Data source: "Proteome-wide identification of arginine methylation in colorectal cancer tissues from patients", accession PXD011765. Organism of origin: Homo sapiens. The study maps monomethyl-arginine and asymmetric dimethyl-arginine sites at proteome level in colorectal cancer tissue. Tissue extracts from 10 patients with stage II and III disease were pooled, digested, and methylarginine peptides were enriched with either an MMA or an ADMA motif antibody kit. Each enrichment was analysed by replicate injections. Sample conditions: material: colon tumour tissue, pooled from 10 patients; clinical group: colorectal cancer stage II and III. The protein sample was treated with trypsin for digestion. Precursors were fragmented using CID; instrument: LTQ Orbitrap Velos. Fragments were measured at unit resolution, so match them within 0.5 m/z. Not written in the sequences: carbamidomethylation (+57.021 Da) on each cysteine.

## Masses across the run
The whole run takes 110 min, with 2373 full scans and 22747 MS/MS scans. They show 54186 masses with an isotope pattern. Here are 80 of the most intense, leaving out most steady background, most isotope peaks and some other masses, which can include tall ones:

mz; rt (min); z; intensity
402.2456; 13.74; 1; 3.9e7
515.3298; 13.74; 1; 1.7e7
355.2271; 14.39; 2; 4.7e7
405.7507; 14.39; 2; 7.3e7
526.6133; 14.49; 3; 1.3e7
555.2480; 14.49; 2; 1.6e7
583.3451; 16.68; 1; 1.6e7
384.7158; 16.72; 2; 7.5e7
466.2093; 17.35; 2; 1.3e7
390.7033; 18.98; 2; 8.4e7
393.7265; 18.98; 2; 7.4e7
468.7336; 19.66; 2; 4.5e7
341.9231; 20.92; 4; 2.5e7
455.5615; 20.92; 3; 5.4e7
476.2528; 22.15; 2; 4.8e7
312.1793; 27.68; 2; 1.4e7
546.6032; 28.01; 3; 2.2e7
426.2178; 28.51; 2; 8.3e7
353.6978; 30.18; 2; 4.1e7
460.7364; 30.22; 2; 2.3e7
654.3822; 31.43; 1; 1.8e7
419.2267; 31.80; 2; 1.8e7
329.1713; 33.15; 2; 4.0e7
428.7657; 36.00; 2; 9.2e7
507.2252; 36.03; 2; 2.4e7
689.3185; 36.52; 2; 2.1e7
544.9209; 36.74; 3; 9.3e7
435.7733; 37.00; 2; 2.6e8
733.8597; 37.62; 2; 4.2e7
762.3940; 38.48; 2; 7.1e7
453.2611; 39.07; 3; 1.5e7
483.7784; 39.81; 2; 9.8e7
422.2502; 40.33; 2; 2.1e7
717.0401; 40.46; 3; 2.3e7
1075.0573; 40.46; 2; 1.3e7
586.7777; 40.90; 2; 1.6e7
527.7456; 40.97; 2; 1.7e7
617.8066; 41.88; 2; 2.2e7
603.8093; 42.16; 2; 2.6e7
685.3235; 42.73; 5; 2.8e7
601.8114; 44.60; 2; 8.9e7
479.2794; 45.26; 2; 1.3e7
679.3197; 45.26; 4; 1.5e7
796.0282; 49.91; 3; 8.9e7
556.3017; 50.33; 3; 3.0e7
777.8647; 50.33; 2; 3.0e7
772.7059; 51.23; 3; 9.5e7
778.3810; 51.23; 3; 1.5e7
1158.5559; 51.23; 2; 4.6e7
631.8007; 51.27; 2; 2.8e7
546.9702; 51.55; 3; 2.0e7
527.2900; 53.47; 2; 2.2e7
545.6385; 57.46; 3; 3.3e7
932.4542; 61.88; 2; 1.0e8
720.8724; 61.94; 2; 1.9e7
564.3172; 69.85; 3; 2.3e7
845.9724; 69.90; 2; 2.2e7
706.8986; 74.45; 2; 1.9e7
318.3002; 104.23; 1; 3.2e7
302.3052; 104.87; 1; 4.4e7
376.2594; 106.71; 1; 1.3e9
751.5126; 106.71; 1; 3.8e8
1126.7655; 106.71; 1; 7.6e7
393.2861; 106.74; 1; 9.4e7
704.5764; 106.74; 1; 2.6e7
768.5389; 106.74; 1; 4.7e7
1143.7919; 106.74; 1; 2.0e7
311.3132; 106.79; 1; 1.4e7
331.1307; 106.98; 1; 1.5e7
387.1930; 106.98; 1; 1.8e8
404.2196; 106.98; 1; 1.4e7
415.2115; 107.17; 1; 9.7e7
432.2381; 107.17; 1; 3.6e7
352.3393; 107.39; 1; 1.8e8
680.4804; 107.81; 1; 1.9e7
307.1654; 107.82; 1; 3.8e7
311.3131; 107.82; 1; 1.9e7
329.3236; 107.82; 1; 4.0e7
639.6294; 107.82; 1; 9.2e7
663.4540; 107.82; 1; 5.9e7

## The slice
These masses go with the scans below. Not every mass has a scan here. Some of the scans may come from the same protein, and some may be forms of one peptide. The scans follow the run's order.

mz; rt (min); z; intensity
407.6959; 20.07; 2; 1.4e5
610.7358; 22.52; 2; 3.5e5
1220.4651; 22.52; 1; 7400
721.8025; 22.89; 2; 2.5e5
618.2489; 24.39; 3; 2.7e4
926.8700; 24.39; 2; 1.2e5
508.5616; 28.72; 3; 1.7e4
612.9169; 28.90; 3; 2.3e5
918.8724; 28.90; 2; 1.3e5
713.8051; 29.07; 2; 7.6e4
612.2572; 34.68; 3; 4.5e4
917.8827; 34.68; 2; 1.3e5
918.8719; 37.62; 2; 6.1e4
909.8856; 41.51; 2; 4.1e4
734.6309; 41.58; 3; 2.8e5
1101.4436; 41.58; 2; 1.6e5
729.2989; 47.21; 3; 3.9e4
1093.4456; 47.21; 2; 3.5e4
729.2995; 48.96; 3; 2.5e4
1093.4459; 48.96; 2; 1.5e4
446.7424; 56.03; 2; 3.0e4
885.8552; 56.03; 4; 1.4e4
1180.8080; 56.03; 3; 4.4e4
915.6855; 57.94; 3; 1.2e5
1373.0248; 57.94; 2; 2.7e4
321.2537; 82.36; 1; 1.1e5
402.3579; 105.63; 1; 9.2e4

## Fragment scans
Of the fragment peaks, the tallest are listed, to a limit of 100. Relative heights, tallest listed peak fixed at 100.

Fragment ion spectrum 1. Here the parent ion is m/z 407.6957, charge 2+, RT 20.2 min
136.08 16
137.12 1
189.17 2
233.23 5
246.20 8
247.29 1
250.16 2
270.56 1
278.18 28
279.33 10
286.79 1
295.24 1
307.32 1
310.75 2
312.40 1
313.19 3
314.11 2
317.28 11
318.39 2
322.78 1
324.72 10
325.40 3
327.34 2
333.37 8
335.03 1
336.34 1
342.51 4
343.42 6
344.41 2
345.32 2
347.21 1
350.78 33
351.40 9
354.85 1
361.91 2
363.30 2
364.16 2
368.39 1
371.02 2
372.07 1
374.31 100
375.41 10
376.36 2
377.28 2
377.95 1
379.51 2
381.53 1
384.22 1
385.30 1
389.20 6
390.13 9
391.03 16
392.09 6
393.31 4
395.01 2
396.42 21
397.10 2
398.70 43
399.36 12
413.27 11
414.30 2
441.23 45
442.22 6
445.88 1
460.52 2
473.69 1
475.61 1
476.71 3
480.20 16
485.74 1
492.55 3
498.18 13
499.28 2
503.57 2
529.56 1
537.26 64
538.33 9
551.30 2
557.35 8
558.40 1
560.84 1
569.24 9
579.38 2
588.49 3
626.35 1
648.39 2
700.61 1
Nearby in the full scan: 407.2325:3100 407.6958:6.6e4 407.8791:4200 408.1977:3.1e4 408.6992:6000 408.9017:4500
Ion assignments:
- 246.20: y2+ +GR(me)
- 317.28: y3+ +A
- 374.31: y4+ +G
- 537.26: y5+ +Y
- 350.78: y6++ +Y
- 278.18: b3+ +GGY
- 441.23: b4+ +Y
- 498.18: b5+ +G
- 569.24: b6+ +A
- 480.20: b5-H2O+
- 551.30: b6-H2O+
- 250.16: a3+
- 413.27: a4+
- 398.70: p-H2O++
- 136.08: immonium Y
- 375.41: y4+ 13C
- 442.22: b4+ 13C
- 499.28: b5+ 13C
- 538.33: y5+ 13C
First choice: GGYYGAGR(me) - 0.99

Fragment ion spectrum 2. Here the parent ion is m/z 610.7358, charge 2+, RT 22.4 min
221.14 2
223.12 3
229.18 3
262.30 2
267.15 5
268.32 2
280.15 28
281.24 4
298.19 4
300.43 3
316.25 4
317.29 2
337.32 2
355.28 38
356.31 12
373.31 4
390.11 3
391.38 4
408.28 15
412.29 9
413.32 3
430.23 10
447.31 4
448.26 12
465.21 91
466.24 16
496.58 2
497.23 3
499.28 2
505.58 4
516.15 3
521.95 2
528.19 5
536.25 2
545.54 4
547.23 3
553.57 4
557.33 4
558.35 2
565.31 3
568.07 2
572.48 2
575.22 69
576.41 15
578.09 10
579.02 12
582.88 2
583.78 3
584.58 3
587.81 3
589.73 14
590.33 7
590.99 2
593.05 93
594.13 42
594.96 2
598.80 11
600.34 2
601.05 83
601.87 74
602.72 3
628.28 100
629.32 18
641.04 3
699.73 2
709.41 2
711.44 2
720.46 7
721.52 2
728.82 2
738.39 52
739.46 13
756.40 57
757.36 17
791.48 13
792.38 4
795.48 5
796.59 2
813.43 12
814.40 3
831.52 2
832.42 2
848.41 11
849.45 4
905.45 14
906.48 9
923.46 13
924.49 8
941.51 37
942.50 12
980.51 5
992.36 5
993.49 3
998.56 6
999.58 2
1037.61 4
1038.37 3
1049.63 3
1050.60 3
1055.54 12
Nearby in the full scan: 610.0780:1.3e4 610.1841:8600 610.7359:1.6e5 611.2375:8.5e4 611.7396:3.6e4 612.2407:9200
Ion assignments:
- 223.12: y2+ +GM(ox)
- 280.15: y3+ +G
- 408.28: y4+ +Q
- 465.21: y5+ +G
- 628.28: y6+ +Y
- 791.48: y7+ +Y
- 848.41: y8+ +G
- 905.45: y9+ +G
- 229.18: b4+
- 316.25: b5+ +S
- 373.31: b6+ +G
- 430.23: b7+ +G
- 756.40: b9+ +YY
- 813.43: b10+ +G
- 941.51: b11+ +Q
- 998.56: b12+ +G
- 1055.54: b13+ +G
- 447.31: y5-H2O+
- 448.26: y5-NH3+
- 298.19: b5-H2O+
- 355.28: b6-H2O+
- 412.29: b7-H2O+
- 575.22: b8-H2O+
- 738.39: b9-H2O+
- 795.48: b10-H2O+
- 923.46: b11-H2O+
- 980.51: b12-H2O+
- 565.31: a8+
- 356.31: b6-H2O+ 13C
- 413.32: b7-H2O+ 13C
- 466.24: y5+ 13C
- 576.41: b8-H2O+ 13C
- 629.32: y6+ 13C
- 739.46: b9-H2O+ 13C
- 757.36: b9+ 13C
- 792.38: y7+ 13C
- 796.59: b10-H2O+ 13C
- 814.40: b10+ 13C
- 849.45: y8+ 13C
- 906.48: y9+ 13C
- 942.50: b11+ 13C
- 999.58: b12+ 13C
First choice: GGGGSGGYYGQGGM(ox) - 0.99

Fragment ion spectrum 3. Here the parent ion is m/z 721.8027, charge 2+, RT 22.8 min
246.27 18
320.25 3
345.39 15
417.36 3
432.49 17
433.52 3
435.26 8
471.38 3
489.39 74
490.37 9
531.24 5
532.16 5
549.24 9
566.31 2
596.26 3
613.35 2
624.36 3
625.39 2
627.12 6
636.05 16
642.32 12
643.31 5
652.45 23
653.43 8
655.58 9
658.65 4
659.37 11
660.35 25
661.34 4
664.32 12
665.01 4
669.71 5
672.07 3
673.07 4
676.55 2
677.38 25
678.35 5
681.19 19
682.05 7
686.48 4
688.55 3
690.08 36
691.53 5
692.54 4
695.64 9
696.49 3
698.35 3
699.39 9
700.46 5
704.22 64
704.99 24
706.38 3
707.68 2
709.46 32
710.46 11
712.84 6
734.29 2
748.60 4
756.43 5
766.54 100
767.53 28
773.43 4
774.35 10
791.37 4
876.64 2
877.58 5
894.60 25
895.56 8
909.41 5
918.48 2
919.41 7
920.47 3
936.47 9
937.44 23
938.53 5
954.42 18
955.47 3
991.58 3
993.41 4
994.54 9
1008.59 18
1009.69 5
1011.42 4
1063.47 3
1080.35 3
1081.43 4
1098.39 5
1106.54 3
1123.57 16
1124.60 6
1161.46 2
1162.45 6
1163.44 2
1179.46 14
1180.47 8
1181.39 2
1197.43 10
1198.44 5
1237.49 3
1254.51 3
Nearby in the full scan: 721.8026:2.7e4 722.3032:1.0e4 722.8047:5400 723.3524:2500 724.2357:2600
Ion assignments:
- 246.27: y2+ +GR(me)
- 345.39: y3+ +V
- 432.49: y4+ +S
- 489.39: y5+ +G
- 652.45: y6+ +Y
- 709.46: y7+ +G
- 766.54: y8+ +G
- 894.60: y9+ +Q
- 1008.59: y10+ +N
- 1123.57: y11+ +D
- 636.05: y12++ +M(ox)
- 664.32: y13++ +G
- 320.25: b3+ +DGM(ox)
- 435.26: b4+ +D
- 549.24: b5+ +N
- 677.38: b6+ +Q
- 734.29: b7+ +G
- 791.37: b8+ +G
- 954.42: b9+ +Y
- 1011.42: b10+ +G
- 1098.39: b11+ +S
- 1197.43: b12+ +V
- 1254.51: b13+ +G
- 471.38: y5-H2O+
- 691.53: y7-H2O+
- 876.64: y9-H2O+
- 877.58: y9-NH3+
- 991.58: y10-NH3+
- 1106.54: y11-NH3+
- 655.58: y13-H2O++
- 531.24: b5-H2O+
- 532.16: b5-NH3+
- 659.37: b6-H2O+
- 660.35: b6-NH3+
- 773.43: b8-H2O+
- 774.35: b8-NH3+
- 936.47: b9-H2O+
- 937.44: b9-NH3+
- 993.41: b10-H2O+
- 1081.43: b11-NH3+
- 1179.46: b12-H2O+
- 1237.49: b13-NH3+
- 706.38: a7+
- 433.52: y4+ 13C
- 490.37: y5+ 13C
- 653.43: y6+ 13C
- 661.34: b6-NH3+ 13C
- 678.35: b6+ 13C
- 710.46: y7+ 13C
- 767.53: y8+ 13C
- 895.56: y9+ 13C
- 938.53: b9-NH3+ 13C
- 955.47: b9+ 13C
- 1009.69: y10+ 13C
- 1124.60: y11+ 13C
- 1198.44: b12+ 13C
First choice: DGM(ox)DNQGGYGSVGR(me) - 0.99

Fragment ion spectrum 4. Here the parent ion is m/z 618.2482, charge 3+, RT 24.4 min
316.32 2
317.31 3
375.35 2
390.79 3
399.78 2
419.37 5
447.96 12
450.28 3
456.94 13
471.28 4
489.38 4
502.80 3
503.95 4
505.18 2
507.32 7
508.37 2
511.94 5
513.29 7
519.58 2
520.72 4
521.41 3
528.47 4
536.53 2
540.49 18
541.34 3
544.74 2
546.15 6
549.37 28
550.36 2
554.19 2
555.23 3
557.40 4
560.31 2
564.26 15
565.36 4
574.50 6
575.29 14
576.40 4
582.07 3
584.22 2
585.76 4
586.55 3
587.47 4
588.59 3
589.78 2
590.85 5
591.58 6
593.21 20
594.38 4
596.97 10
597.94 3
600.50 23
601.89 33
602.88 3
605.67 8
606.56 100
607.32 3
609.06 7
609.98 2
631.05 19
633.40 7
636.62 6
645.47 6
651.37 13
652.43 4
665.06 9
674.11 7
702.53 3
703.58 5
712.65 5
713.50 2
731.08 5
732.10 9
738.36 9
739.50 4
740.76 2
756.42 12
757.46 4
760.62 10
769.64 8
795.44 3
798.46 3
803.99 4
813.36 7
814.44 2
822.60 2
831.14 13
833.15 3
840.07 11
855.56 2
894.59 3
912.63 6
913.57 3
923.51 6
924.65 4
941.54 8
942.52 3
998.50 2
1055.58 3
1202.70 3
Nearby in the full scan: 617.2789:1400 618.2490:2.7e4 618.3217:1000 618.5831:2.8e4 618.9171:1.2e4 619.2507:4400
Relative to scan 2, this peptide measures about 632.27 Da heavier. The peaks in common include that scan's b5+, b9+, b10+, b11+, b12+ and b13+.
Ion assignments:
- 450.28: y3+ +GW(diox)R
- 507.32: y4+ +G
- 564.26: y5+ +G
- 651.37: y6+ +S
- 798.46: y7+ +M(ox)
- 456.94: y9++ +GG
- 549.37: y11++ +GQ
- 631.05: y12++ +Y
- 769.64: y15++ +GGY
- 316.32: b5+
- 593.21: b8+ +GGY
- 756.42: b9+ +Y
- 813.36: b10+ +G
- 941.54: b11+ +Q
- 998.50: b12+ +G
- 1055.58: b13+ +G
- 601.89: b14++ +M(ox)
- 840.07: b19++
- 540.49: y11-H2O++
- 732.10: y14-H2O++
- 760.62: y15-H2O++
- 575.29: b8-H2O+
- 738.36: b9-H2O+
- 665.06: b16-H2O++
- 831.14: b19-H2O++
- 508.37: y4+ 13C
- 565.36: y5+ 13C
- 576.40: b8-H2O+ 13C
- 594.38: b8+ 13C
- 652.43: y6+ 13C
- 739.50: b9-H2O+ 13C
- 757.46: b9+ 13C
- 814.44: b10+ 13C
- 942.52: b11+ 13C
First choice: GGGGSGGYYGQGGM(ox)SGGGW(diox)R - 0.85

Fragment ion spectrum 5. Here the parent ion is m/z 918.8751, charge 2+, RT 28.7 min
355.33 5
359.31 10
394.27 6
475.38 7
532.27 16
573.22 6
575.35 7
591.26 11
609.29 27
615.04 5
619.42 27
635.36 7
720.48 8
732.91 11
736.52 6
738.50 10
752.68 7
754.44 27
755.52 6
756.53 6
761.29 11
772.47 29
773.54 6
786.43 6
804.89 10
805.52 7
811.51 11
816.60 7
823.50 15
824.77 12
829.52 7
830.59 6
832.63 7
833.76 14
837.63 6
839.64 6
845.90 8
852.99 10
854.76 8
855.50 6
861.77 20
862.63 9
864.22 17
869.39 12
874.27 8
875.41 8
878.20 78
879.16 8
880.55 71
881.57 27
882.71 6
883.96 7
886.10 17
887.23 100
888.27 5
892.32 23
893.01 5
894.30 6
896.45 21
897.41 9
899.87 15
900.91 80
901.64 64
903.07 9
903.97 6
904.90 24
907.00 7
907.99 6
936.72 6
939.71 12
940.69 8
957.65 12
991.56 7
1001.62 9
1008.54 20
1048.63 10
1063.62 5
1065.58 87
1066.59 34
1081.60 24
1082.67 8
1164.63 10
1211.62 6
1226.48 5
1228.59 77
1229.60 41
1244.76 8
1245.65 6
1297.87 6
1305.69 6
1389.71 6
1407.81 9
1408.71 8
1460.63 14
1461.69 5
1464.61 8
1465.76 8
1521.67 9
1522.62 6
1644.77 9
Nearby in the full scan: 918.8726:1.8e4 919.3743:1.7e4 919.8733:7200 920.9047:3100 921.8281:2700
Against scan 2, this peptide measures about 616.28 Da heavier. Moved by the same mass: that scan's y3+ to 896.45 (y9+ here), y5+ to 1081.60 (y11+ here), y6+ to 1244.76 (y12+ here), y7+ to 1407.81 (y13+ here), y8+ to 1464.61 (y14+ here).
Ion assignments:
- 475.38: y4+
- 532.27: y5+ +G
- 619.42: y6+ +S
- 896.45: y9+ +GGM(diox)
- 1081.60: y11+ +GQ
- 1244.76: y12+ +Y
- 1407.81: y13+ +Y
- 1464.61: y14+ +G
- 732.91: y14++
- 1521.67: y15+ +G
- 804.89: y16++ +S
- 833.76: y17++ +G
- 1305.69: b15+
- 1063.62: y11-H2O+
- 1226.48: y12-H2O+
- 1389.71: y13-H2O+
- 355.33: b6-H2O+
- 575.35: b8-H2O+
- 738.50: b9-H2O+
- 1644.77: b19-H2O+
- 897.41: y9+ 13C
- 1082.67: y11+ 13C
- 1245.65: y12+ 13C
- 1408.71: y13+ 13C
- 1465.76: y14+ 13C
- 1522.62: y15+ 13C
First choice: GGGGSGGYYGQGGM(diox)SGGGWR - 0.90

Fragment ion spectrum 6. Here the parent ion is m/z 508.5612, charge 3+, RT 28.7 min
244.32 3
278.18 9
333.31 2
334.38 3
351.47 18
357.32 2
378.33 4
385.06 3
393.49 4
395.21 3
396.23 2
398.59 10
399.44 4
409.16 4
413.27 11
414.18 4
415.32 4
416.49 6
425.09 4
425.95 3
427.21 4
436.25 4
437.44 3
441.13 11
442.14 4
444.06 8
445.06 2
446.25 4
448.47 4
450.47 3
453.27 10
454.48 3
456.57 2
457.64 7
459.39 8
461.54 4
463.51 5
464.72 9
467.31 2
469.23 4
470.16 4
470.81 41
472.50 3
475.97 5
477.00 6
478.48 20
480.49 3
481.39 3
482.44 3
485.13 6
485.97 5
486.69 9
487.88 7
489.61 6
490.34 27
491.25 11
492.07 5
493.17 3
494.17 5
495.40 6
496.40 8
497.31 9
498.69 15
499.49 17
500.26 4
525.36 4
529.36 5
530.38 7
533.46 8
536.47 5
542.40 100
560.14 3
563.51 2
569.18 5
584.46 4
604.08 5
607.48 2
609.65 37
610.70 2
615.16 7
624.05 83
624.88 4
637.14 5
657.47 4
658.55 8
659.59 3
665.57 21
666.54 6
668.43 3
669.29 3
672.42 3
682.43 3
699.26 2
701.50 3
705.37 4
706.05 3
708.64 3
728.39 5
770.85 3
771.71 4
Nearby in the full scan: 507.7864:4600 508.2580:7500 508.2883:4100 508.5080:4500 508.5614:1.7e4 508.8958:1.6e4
Ion assignments:
- 453.27: y3+ +YDR
- 728.39: y6+ +GSM
- 478.48: y8++ +GR(me)
- 542.40: y10++ +GA
- 624.05: y11++ +Y
- 278.18: b3+ +GGY
- 441.13: b4+ +Y
- 398.59: b8++
- 533.46: y10-H2O++
- 413.27: a4+
- 470.81: b10++ or y12+++
- 442.14: b4+ 13C
First choice: GGYYGAGR(me)GSMYDR - 0.99

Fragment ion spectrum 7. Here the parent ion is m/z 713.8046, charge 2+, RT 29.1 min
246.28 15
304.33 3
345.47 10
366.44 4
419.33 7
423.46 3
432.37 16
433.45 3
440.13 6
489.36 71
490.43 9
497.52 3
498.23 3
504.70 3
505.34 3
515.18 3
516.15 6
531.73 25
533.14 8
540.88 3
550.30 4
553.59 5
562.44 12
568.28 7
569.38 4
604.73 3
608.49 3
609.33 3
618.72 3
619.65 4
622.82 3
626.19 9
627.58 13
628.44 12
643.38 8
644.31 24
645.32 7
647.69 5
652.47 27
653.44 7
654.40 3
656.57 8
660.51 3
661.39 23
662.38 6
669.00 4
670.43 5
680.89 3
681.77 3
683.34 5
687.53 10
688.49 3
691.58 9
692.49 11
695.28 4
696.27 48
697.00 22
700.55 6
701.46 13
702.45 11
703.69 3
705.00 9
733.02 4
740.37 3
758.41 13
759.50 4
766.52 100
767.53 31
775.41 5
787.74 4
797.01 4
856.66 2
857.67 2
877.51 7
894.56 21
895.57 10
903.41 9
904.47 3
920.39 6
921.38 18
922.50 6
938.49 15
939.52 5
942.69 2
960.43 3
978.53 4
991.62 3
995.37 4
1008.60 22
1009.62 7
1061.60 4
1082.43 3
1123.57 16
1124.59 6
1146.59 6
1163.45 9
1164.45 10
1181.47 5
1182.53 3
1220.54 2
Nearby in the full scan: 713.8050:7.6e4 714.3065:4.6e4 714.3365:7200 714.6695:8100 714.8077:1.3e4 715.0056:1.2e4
Relative to scan 3, this peptide measures about 16.00 Da lighter. The peaks in common include scan 3's y3+, y4+, y5+, y6+, y8+, y9+, y10+ and y11+. Moved by the same mass: that scan's b3+ to 304.33, b4+ to 419.33, b6+ to 661.39, b8+ to 775.41, b9+ to 938.49.
Ion assignments:
- 246.28: y2+ +GR(me)
- 345.47: y3+ +V
- 432.37: y4+ +S
- 489.36: y5+ +G
- 652.47: y6+ +Y
- 766.52: y8+ +GG
- 894.56: y9+ +Q
- 1008.60: y10+ +N
- 1123.57: y11+ +D
- 562.44: y11++
- 304.33: b3+ +DGM
- 419.33: b4+ +D
- 661.39: b6+ +NQ
- 775.41: b8+ +GG
- 938.49: b9+ +Y
- 995.37: b10+ +G
- 1082.43: b11+ +S
- 692.49: y7-NH3+
- 877.51: y9-NH3+
- 991.62: y10-NH3+
- 515.18: b5-H2O+
- 643.38: b6-H2O+
- 644.31: b6-NH3+
- 758.41: b8-NH3+
- 920.39: b9-H2O+
- 921.38: b9-NH3+
- 978.53: b10-NH3+
- 1164.45: b12-NH3+
- 1220.54: b13-H2O+
- 705.00: p-H2O++
- 433.45: y4+ 13C
- 490.43: y5+ 13C
- 645.32: b6-NH3+ 13C
- 653.44: y6+ 13C
- 662.38: b6+ 13C
- 759.50: b8-NH3+ 13C
- 767.53: y8+ 13C
- 895.57: y9+ 13C
- 922.50: b9-NH3+ 13C
- 939.52: b9+ 13C
- 1009.62: y10+ 13C
- 1124.59: y11+ 13C
First choice: DGMDNQGGYGSVGR(me) - 0.99

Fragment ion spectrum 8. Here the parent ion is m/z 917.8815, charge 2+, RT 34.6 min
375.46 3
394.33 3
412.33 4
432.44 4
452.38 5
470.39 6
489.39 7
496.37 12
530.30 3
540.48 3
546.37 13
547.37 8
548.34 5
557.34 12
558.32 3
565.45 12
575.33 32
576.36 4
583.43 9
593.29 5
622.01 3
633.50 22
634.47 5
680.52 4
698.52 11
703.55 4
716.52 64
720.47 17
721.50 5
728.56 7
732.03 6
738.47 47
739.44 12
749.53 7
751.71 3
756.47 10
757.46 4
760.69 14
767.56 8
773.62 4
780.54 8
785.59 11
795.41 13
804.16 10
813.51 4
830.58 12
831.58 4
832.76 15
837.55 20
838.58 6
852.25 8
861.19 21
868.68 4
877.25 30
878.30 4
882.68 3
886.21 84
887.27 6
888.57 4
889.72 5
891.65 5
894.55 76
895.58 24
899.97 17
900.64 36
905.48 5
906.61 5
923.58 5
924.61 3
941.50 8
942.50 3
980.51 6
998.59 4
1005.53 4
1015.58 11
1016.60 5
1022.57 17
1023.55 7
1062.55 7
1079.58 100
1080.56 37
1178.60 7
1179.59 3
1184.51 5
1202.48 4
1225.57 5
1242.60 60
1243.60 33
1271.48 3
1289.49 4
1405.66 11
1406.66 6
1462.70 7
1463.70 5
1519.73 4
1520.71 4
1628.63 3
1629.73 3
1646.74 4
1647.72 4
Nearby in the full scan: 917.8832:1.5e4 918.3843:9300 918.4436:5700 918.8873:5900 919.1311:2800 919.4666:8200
Relative to scan 4, the neutral mass is about 17.97 Da lighter. Shared peaks include scan 4's b8+, b9+, b10+, b11+ and b12+. Moved by the same mass: that scan's y3+ to 432.44, y4+ to 489.39, y5+ to 546.37, y6+ to 633.50, y7+ to 780.54.
Ion assignments:
- 375.46: y2+ +WR(me)
- 432.44: y3+ +G
- 489.39: y4+ +G
- 546.37: y5+ +G
- 633.50: y6+ +S
- 780.54: y7+ +M(ox)
- 837.55: y8+ +G
- 894.55: y9+ +G
- 1022.57: y10+ +Q
- 1079.58: y11+ +G
- 540.48: y11++
- 1242.60: y12+ +Y
- 622.01: y12++
- 1405.66: y13+ +Y
- 703.55: y13++
- 1462.70: y14+ +G
- 732.03: y14++
- 1519.73: y15+ +G
- 760.69: y15++
- 804.16: y16++ +S
- 832.76: y17++ +G
- 861.19: y18++ +G
- 593.29: b8+
- 756.47: b9+ +Y
- 813.51: b10+ +G
- 941.50: b11+ +Q
- 998.59: b12+ +G
- 1202.48: b14+ +GM(ox)
- 1289.49: b15+ +S
- 1005.53: y10-NH3+
- 1062.55: y11-NH3+
- 1225.57: y12-NH3+
- 412.33: b7-H2O+
- 575.33: b8-H2O+
- 738.47: b9-H2O+
- 795.41: b10-H2O+
- 980.51: b12-H2O+
- 1184.51: b14-H2O+
- 1628.63: b19-H2O+
- 565.45: a8+
- 634.47: y6+ 13C
- 739.44: b9-H2O+ 13C
- 757.46: b9+ 13C
- 838.58: y8+ 13C
- 895.58: y9+ 13C
- 942.50: b11+ 13C
- 1023.55: y10+ 13C
- 1080.56: y11+ 13C
- 1243.60: y12+ 13C
- 1406.66: y13+ 13C
- 1463.70: y14+ 13C
- 1520.71: y15+ 13C
First choice: GGGGSGGYYGQGGM(ox)SGGGWR(me) - 0.99

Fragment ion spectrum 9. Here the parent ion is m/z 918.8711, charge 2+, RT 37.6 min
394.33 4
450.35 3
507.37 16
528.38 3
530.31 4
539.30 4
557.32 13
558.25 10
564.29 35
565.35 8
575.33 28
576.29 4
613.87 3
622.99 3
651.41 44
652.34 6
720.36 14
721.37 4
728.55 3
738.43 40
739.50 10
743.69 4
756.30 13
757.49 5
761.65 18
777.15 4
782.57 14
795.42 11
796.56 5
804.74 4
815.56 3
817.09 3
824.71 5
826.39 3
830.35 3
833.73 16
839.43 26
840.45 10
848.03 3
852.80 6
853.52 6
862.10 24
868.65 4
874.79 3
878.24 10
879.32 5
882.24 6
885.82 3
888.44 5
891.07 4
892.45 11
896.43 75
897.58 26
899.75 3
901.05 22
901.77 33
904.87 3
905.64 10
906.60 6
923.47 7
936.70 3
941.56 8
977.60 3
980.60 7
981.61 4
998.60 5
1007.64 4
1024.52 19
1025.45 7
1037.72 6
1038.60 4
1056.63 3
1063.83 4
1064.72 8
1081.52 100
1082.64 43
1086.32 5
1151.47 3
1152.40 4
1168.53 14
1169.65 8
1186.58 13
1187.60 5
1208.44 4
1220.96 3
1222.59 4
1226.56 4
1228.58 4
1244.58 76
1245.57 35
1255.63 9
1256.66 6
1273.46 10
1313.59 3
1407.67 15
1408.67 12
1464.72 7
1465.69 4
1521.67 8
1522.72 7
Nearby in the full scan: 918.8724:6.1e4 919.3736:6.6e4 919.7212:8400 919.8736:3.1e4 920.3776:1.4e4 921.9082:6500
The same precursor as scan 5, but 9 min later. A modification may sit on another residue here, which would move the fragments between the two sites. Recurring here: scan 5's y9+, y11+, y12+, y13+, y14+, y15+ and y17++.
Ion assignments:
- 450.35: y3+ +GW(diox)R
- 507.37: y4+ +G
- 564.29: y5+ +G
- 651.41: y6+ +S
- 782.57: y7+ +M
- 839.43: y8+ +G
- 896.43: y9+ +G
- 1024.52: y10+ +Q
- 1081.52: y11+ +G
- 1244.58: y12+ +Y
- 1407.67: y13+ +Y
- 1464.72: y14+ +G
- 1521.67: y15+ +G
- 761.65: y15++
- 833.73: y17++ +GS
- 862.10: y18++ +G
- 756.30: b9+
- 941.56: b11+ +GQ
- 998.60: b12+ +G
- 1186.58: b14+ +GM
- 1273.46: b15+ +S
- 1226.56: y12-H2O+
- 575.33: b8-H2O+
- 738.43: b9-H2O+
- 795.42: b10-H2O+
- 923.47: b11-H2O+
- 1168.53: b14-H2O+
- 1255.63: b15-H2O+
- 1313.59: b16-NH3+
- 576.29: b8-H2O+ 13C
- 652.34: y6+ 13C
- 739.50: b9-H2O+ 13C
- 757.49: b9+ 13C
- 796.56: b10-H2O+ 13C
- 840.45: y8+ 13C
- 897.58: y9+ 13C
- 1025.45: y10+ 13C
- 1082.64: y11+ 13C
- 1187.60: b14+ 13C
- 1245.57: y12+ 13C
- 1408.67: y13+ 13C
- 1465.69: y14+ 13C
- 1522.72: y15+ 13C
First choice: GGGGSGGYYGQGGMSGGGW(diox)R - 0.85

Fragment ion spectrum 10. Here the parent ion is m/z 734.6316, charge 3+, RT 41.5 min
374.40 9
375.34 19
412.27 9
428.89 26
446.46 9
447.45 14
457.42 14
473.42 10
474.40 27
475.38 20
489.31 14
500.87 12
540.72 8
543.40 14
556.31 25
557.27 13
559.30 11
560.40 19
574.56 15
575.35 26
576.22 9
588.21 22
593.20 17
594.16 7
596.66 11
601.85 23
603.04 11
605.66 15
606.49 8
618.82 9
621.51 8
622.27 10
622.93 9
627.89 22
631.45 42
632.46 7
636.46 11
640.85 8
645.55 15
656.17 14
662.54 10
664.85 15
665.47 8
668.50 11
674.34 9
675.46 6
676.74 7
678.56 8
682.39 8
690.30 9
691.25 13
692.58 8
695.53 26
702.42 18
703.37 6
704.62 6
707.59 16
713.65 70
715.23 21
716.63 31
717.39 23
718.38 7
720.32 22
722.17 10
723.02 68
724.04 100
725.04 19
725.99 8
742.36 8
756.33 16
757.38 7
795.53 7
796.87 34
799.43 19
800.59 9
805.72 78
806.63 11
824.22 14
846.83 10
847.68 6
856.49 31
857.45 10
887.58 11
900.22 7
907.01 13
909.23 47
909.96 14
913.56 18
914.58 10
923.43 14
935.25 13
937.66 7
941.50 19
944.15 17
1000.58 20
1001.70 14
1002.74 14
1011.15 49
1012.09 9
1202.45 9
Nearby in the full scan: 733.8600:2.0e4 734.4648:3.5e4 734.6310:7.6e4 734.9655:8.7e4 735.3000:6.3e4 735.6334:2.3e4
Compared with scan 8, this peptide measures about 367.12 Da heavier. Recurring here: scan 8's b9+, b11+ and b14+. Shifted by that mass: that scan's y2+ to 742.36 (y5+ here), y3+ to 799.43 (y6+ here), y4+ to 856.49 (y7+ here), y5+ to 913.56 (y8+ here), y6+ to 1000.58 (y9+ here).
Ion assignments:
- 556.31: y4+
- 742.36: y5+ +W
- 799.43: y6+ +G
- 856.49: y7+ +G
- 913.56: y8+ +G
- 1000.58: y9+ +S
- 631.45: y12++ +GGM(ox)
- 695.53: y13++ +Q
- 724.04: y14++ +G
- 805.72: y15++ +Y
- 944.15: y18++ +GGY
- 756.33: b9+
- 941.50: b11+ +GQ
- 1202.45: b14+ +GGM(ox)
- 601.85: b14++
- 645.55: b15++ +S
- 702.42: b17++ +GG
- 824.22: b19++ +GW
- 909.23: b20++ +R(me)
- 937.66: b21++ +G
- 1011.15: b22++ +M(ox)
- 412.27: b7-H2O+
- 757.38: b9+ 13C
- 800.59: y6+ 13C
- 857.45: y7+ 13C
- 914.58: y8+ 13C
- 1001.70: y9+ 13C
First choice: GGGGSGGYYGQGGM(ox)SGGGWR(me)GM(ox)Y - 0.99

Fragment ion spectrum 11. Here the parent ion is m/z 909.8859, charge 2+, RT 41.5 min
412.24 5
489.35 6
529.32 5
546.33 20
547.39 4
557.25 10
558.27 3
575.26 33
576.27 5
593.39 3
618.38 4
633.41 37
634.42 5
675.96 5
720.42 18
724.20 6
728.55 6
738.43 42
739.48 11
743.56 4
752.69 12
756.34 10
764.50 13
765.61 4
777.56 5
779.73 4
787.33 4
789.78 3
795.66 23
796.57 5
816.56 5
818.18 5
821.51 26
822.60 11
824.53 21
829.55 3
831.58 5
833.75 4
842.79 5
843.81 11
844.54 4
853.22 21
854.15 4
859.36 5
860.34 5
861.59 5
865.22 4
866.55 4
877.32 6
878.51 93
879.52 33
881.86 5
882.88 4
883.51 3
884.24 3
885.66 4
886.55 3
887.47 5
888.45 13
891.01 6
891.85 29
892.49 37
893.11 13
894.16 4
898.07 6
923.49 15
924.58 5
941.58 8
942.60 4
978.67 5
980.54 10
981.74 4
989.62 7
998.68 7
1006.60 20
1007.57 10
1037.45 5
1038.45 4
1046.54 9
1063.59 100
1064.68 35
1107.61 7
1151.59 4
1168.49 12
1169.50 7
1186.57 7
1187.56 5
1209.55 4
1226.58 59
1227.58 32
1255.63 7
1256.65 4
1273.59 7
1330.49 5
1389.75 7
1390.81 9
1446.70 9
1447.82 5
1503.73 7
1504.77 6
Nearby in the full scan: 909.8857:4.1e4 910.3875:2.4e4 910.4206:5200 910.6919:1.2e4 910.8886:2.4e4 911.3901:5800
Against scan 8, this peptide measures about 15.99 Da lighter. Shared peaks include scan 8's b8+, b9+, b11+, y4+, y5+ and y6+. Shifted by that mass: that scan's b14+ to 1186.57, b15+ to 1273.59, y7+ to 764.50, y8+ to 821.51, y9+ to 878.51.
Ion assignments:
- 489.35: y4+
- 546.33: y5+ +G
- 633.41: y6+ +S
- 764.50: y7+ +M
- 821.51: y8+ +G
- 878.51: y9+ +G
- 1006.60: y10+ +Q
- 1063.59: y11+ +G
- 1226.58: y12+ +Y
- 1389.75: y13+ +Y
- 1446.70: y14+ +G
- 1503.73: y15+ +G
- 752.69: y15++
- 824.53: y17++ +GS
- 853.22: y18++ +G
- 593.39: b8+
- 756.34: b9+ +Y
- 941.58: b11+ +GQ
- 1186.57: b14+ +GGM
- 1273.59: b15+ +S
- 529.32: y5-NH3+
- 989.62: y10-NH3+
- 1046.54: y11-NH3+
- 412.24: b7-H2O+
- 575.26: b8-H2O+
- 738.43: b9-H2O+
- 923.49: b11-H2O+
- 980.54: b12-H2O+
- 1037.45: b13-H2O+
- 1168.49: b14-H2O+
- 1255.63: b15-H2O+
- 547.39: y5+ 13C
- 576.27: b8-H2O+ 13C
- 634.42: y6+ 13C
- 739.48: b9-H2O+ 13C
- 765.61: y7+ 13C
- 822.60: y8+ 13C
- 879.52: y9+ 13C
- 942.60: b11+ 13C
- 981.74: b12-H2O+ 13C
- 1007.57: y10+ 13C
- 1064.68: y11+ 13C
- 1187.56: b14+ 13C
- 1227.58: y12+ 13C
- 1447.82: y14+ 13C
- 1504.77: y15+ 13C
First choice: GGGGSGGYYGQGGMSGGGWR(me) - 0.99

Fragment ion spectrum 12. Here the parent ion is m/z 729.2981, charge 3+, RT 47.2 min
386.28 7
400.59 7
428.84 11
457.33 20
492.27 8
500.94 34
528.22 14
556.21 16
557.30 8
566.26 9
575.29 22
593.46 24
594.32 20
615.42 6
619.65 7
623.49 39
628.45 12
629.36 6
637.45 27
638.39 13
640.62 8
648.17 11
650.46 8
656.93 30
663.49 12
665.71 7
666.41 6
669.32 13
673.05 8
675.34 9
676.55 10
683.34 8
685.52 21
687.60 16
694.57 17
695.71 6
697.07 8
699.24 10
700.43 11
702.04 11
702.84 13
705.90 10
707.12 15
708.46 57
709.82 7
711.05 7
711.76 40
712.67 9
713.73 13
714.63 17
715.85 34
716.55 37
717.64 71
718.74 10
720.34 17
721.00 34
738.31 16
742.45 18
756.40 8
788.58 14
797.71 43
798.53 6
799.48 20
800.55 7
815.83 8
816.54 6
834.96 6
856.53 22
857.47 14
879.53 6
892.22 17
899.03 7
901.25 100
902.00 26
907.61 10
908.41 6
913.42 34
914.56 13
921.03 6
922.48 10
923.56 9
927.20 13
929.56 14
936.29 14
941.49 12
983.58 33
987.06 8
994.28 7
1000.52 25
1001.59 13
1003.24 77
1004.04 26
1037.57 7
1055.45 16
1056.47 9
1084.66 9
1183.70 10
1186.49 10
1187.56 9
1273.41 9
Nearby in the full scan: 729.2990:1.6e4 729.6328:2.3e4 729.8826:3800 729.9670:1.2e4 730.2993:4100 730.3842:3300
Against scan 10, the neutral mass is about 16.00 Da lighter. Recurring here: that scan's b9+, b11+, y4+, y5+, y6+, y7+, y8+ and y9+. Shifted by that mass, divided by the ion's charge: that scan's b14+ to 1186.49, b15++ to 637.45, b17++ to 694.57, b19++ to 815.83, b20++ to 901.25.
Ion assignments:
- 386.28: y3+ +GM(ox)Y
- 556.21: y4+ +R(me)
- 742.45: y5+ +W
- 799.48: y6+ +G
- 856.53: y7+ +G
- 428.84: y7++
- 913.42: y8+ +G
- 457.33: y8++
- 1000.52: y9+ +S
- 500.94: y9++
- 623.49: y12++ +GGM
- 687.60: y13++ +Q
- 715.85: y14++ +G
- 797.71: y15++ +Y
- 907.61: y17++ +GY
- 936.29: y18++ +G
- 756.40: b9+
- 941.49: b11+ +GQ
- 1055.45: b13+ +GG
- 528.22: b13++
- 1186.49: b14+ +M
- 637.45: b15++ +S
- 694.57: b17++ +GG
- 815.83: b19++ +GW
- 901.25: b20++ +R(me)
- 929.56: b21++ +G
- 1003.24: b22++ +M(ox)
- 575.29: b8-H2O+
- 1037.57: b13-H2O+
- 656.93: b16-H2O++
- 685.52: b17-H2O++
- 800.55: y6+ 13C
- 857.47: y7+ 13C
- 914.56: y8+ 13C
- 1001.59: y9+ 13C
- 1056.47: b13+ 13C
- 1187.56: b14+ 13C
First choice: GGGGSGGYYGQGGMSGGGWR(me)GM(ox)Y - 0.99

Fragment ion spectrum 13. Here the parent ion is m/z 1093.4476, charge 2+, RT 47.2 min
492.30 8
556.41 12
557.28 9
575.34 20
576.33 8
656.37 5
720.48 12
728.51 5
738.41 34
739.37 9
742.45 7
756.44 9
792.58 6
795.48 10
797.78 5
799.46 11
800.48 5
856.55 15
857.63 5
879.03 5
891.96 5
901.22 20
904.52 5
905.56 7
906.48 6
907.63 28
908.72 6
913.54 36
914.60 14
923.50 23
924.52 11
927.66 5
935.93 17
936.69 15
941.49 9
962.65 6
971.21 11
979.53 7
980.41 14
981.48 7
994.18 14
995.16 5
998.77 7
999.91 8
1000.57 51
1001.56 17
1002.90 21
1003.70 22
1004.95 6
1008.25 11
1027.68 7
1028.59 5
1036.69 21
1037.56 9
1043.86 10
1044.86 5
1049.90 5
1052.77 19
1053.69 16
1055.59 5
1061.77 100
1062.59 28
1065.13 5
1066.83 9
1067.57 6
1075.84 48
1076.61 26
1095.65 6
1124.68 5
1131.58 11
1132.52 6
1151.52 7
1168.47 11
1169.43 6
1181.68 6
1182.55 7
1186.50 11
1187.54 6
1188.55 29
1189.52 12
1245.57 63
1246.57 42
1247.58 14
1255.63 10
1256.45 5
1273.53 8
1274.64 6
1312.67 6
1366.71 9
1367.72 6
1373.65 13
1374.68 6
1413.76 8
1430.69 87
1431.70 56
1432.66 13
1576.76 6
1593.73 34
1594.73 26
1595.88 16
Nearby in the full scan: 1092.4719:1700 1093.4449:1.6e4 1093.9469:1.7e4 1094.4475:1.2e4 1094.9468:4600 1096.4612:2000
The same neutral mass as scan 12, at another charge and at about the same time. Recurring here: that scan's y4+, y5+, y6+, y7+, y8+, y9+, y17++ and y18++.
Ion assignments:
- 556.41: y4+
- 742.45: y5+ +W
- 799.46: y6+ +G
- 856.55: y7+ +G
- 913.54: y8+ +G
- 1000.57: y9+ +S
- 1131.58: y10+ +M
- 1188.55: y11+ +G
- 1245.57: y12+ +G
- 1373.65: y13+ +Q
- 1430.69: y14+ +G
- 1593.73: y15+ +Y
- 879.03: y16++ +Y
- 907.63: y17++ +G
- 935.93: y18++ +G
- 979.53: y19++ +S
- 1008.25: y20++ +G
- 1036.69: y21++ +G
- 1065.13: y22++ +G
- 756.44: b9+
- 941.49: b11+ +GQ
- 1055.59: b13+ +GG
- 1186.50: b14+ +M
- 1273.53: b15+ +S
- 1576.76: y15-NH3+
- 575.34: b8-H2O+
- 738.41: b9-H2O+
- 923.50: b11-H2O+
- 980.41: b12-H2O+
- 1168.47: b14-H2O+
- 1255.63: b15-H2O+
- 1312.67: b16-H2O+
- 728.51: a9+
- 576.33: b8-H2O+ 13C
- 739.37: b9-H2O+ 13C
- 800.48: y6+ 13C
- 857.63: y7+ 13C
- 914.60: y8+ 13C
- 924.52: b11-H2O+ 13C
- 1001.56: y9+ 13C
- 1132.52: y10+ 13C
- 1187.54: b14+ 13C
- 1189.52: y11+ 13C
- 1246.57: y12+ 13C
- 1274.64: b15+ 13C
- 1374.68: y13+ 13C
- 1431.70: y14+ 13C
- 1594.73: y15+ 13C
First choice: GGGGSGGYYGQGGMSGGGWR(me)GM(ox)Y - 0.98

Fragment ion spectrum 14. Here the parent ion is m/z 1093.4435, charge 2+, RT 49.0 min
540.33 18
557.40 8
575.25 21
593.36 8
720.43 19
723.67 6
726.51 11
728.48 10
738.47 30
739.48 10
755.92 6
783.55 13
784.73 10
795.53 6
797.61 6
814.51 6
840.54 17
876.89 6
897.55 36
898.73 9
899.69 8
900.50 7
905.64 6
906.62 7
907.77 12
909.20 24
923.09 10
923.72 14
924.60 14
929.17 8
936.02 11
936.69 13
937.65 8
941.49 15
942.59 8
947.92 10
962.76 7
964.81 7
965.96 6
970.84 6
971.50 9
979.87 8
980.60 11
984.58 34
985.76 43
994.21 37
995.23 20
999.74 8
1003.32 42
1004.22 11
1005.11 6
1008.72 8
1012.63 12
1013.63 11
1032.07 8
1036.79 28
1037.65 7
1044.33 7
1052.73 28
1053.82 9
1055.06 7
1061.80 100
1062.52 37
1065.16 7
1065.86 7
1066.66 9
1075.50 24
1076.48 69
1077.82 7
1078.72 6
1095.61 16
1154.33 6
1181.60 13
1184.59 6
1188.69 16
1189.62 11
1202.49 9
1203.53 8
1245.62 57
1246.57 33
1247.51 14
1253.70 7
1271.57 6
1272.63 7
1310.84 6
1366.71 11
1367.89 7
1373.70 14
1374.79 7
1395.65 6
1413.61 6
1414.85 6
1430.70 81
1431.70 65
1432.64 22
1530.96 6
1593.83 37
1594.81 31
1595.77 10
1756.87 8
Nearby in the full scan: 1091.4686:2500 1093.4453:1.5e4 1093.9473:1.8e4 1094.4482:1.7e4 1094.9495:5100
Same neutral mass as scan 12, in a different charge state, but 2 min later. A modification may sit on another residue here, which would move the fragments between the two sites. Shared peaks include that scan's b11+, b22++, y15++, y17++ and y18++.
Ion assignments:
- 540.33: y4+
- 726.51: y5+ +W
- 783.55: y6+ +G
- 840.54: y7+ +G
- 897.55: y8+ +G
- 984.58: y9+ +S
- 1188.69: y11+ +GM(ox)
- 1245.62: y12+ +G
- 1373.70: y13+ +Q
- 1430.70: y14+ +G
- 1593.83: y15+ +Y
- 797.61: y15++
- 1756.87: y16+ +Y
- 907.77: y17++ +G
- 936.02: y18++ +G
- 1036.79: y21++ +GGS
- 1065.16: y22++ +G
- 593.36: b8+
- 941.49: b11+ +YGQ
- 1202.49: b14+ +GGM(ox)
- 909.20: b20++
- 1003.32: b22++ +GM
- 1413.61: y14-NH3+
- 575.25: b8-H2O+
- 738.47: b9-H2O+
- 795.53: b10-H2O+
- 980.60: b12-H2O+
- 1184.59: b14-H2O+
- 1271.57: b15-H2O+
- 1272.63: b15-NH3+
- 728.48: a9+
- 739.48: b9-H2O+ 13C
- 898.73: y8+ 13C
- 942.59: b11+ 13C
- 1189.62: y11+ 13C
- 1203.53: b14+ 13C
- 1246.57: y12+ 13C
- 1374.79: y13+ 13C
- 1431.70: y14+ 13C
- 1594.81: y15+ 13C
First choice: GGGGSGGYYGQGGM(ox)SGGGWR(me)GMY - 0.99

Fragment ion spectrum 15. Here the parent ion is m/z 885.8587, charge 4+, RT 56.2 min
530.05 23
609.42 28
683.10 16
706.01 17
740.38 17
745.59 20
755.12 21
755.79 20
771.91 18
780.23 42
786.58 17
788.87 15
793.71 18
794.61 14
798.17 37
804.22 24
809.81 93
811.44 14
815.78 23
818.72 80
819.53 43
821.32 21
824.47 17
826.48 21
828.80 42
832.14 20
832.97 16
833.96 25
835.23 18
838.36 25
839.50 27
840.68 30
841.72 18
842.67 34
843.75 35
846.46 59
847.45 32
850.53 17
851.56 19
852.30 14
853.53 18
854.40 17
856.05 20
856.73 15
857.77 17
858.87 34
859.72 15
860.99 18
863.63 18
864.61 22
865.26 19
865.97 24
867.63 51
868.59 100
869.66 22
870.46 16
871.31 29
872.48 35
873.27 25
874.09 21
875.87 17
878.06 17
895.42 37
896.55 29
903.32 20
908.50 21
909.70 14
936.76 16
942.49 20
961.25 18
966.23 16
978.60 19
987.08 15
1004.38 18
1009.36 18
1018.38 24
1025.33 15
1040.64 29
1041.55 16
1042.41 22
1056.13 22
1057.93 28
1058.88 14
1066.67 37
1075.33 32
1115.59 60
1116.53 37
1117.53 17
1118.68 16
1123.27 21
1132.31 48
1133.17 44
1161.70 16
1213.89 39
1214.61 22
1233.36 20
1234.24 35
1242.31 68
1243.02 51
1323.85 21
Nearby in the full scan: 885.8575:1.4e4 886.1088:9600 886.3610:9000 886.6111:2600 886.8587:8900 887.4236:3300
Ion assignments:
- 838.36: y7+
- 895.42: y8+ +G
- 1115.59: y10+ +GY
- 853.53: b9+
- 798.17: b16++
- 1075.33: b21++
- 1132.31: b22++ +N
- 1213.89: b23++ +Y
- 1242.31: b24++ +G
- 1323.85: b25++ +Y
- 609.42: y5+ or b13++
- 1116.53: y10+ 13C
First choice: GGYYGAGR(me)GSYGGFDDYGGYNNYGYGNDGFDDR - 0.90

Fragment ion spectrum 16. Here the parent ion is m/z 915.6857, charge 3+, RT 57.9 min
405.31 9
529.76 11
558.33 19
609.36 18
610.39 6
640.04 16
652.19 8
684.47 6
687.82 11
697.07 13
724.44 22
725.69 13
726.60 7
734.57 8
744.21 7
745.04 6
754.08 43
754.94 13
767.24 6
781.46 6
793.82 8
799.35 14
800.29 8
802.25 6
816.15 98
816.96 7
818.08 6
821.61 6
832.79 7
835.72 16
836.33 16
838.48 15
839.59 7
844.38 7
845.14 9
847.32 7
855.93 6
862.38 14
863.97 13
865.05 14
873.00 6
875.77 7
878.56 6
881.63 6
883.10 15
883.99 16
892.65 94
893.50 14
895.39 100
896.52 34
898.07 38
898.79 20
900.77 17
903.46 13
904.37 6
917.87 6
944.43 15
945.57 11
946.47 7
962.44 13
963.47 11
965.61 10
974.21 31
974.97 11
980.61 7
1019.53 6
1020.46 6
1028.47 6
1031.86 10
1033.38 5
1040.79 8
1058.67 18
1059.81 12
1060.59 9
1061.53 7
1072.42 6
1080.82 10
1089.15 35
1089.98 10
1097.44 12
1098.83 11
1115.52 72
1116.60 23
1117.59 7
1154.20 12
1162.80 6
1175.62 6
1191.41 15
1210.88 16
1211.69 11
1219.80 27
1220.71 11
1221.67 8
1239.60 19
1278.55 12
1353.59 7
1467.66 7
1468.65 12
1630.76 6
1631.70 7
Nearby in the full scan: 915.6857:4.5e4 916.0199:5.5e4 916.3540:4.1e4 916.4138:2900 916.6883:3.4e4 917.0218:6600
Relative to scan 15, this peptide measures about 795.37 Da lighter. Recurring here: that scan's y7+, y8+ and y10+. Shifted by that mass, divided by the ion's charge: that scan's b22++ to 734.57 (b14++ here), b23++ to 816.15 (b15++ here), b24++ to 844.38 (b16++ here).
Ion assignments:
- 405.31: y3+ +DDR
- 609.36: y5+ +GF
- 724.44: y6+ +D
- 838.48: y7+ +N
- 895.39: y8+ +G
- 1058.67: y9+ +Y
- 1115.52: y10+ +G
- 558.33: y10++
- 1278.55: y11+ +Y
- 640.04: y11++
- 697.07: y12++ +N
- 754.08: y13++ +N
- 863.97: y15++ +GY
- 892.65: y16++ +G
- 974.21: y17++ +Y
- 1031.86: y18++ +D
- 1089.15: y19++ +D
- 1191.41: y21++ +GF
- 684.47: b7+
- 799.35: b8+ +D
- 962.44: b9+ +Y
- 1019.53: b10+ +G
- 1239.60: b12+ +GY
- 1353.59: b13+ +N
- 1467.66: b14+ +N
- 734.57: b14++
- 1630.76: b15+ +Y
- 816.15: b15++
- 844.38: b16++ +G
- 1097.44: b21++
- 781.46: b8-H2O+
- 944.43: b9-H2O+
- 835.72: y14++ or b16-H2O++
- 1219.80: y22++ or b23-H2O++
- 610.39: y5+ 13C
- 800.29: b8+ 13C
- 839.59: y7+ 13C
- 896.52: y8+ 13C
- 945.57: b9-H2O+ 13C
- 1059.81: y9+ 13C
- 1116.60: y10+ 13C
First choice: GSYGGFDDYGGYNNYGYGNDGFDDR - 0.99

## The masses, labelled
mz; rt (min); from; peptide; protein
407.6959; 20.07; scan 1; GGYYGAGR(me); HNRNPH3
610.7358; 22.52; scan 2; GGGGSGGYYGQGGM(ox); HNRNPH3
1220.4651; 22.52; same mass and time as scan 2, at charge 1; GGGGSGGYYGQGGM(ox); HNRNPH3
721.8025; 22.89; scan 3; DGM(ox)DNQGGYGSVGR(me); HNRNPH3
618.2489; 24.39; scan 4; GGGGSGGYYGQGGM(ox)SGGGW(diox)R; HNRNPH3
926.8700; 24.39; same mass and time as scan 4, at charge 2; GGGGSGGYYGQGGM(ox)SGGGW(diox)R; HNRNPH3
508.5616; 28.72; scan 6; GGYYGAGR(me)GSMYDR; HNRNPH3
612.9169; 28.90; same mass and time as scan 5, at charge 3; GGGGSGGYYGQGGM(diox)SGGGWR; HNRNPH3
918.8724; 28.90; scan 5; GGGGSGGYYGQGGM(diox)SGGGWR; HNRNPH3
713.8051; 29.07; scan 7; DGMDNQGGYGSVGR(me); HNRNPH3
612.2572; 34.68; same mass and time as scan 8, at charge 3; GGGGSGGYYGQGGM(ox)SGGGWR(me); HNRNPH3
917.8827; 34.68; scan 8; GGGGSGGYYGQGGM(ox)SGGGWR(me); HNRNPH3
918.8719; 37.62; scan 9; GGGGSGGYYGQGGMSGGGW(diox)R; HNRNPH3
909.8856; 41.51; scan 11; GGGGSGGYYGQGGMSGGGWR(me); HNRNPH3
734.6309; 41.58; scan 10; GGGGSGGYYGQGGM(ox)SGGGWR(me)GM(ox)Y; HNRNPH3
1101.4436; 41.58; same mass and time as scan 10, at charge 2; GGGGSGGYYGQGGM(ox)SGGGWR(me)GM(ox)Y; HNRNPH3
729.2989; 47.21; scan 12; GGGGSGGYYGQGGMSGGGWR(me)GM(ox)Y; HNRNPH3
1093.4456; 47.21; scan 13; GGGGSGGYYGQGGMSGGGWR(me)GM(ox)Y; HNRNPH3
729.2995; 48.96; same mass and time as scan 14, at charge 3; GGGGSGGYYGQGGM(ox)SGGGWR(me)GMY; HNRNPH3
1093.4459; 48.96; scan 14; GGGGSGGYYGQGGM(ox)SGGGWR(me)GMY; HNRNPH3
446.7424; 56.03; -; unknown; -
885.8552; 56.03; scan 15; GGYYGAGR(me)GSYGGFDDYGGYNNYGYGNDGFDDR; a variant or close relative of HNRNPH3
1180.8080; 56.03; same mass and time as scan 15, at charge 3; GGYYGAGR(me)GSYGGFDDYGGYNNYGYGNDGFDDR; a variant or close relative of HNRNPH3
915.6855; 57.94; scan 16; GSYGGFDDYGGYNNYGYGNDGFDDR; a variant or close relative of HNRNPH3
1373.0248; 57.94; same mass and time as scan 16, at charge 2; GSYGGFDDYGGYNNYGYGNDGFDDR; a variant or close relative of HNRNPH3
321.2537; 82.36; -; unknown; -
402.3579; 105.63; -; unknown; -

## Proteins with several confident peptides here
- Scans 1, 2, 3, 4, 5, 6, 7, 8, 9, 10, 11, 12, 13, 14, 15 and 16: 8 peptides of Heterogeneous nuclear ribonucleoprotein H3 (HNRNPH3, P31942) or of its close relatives.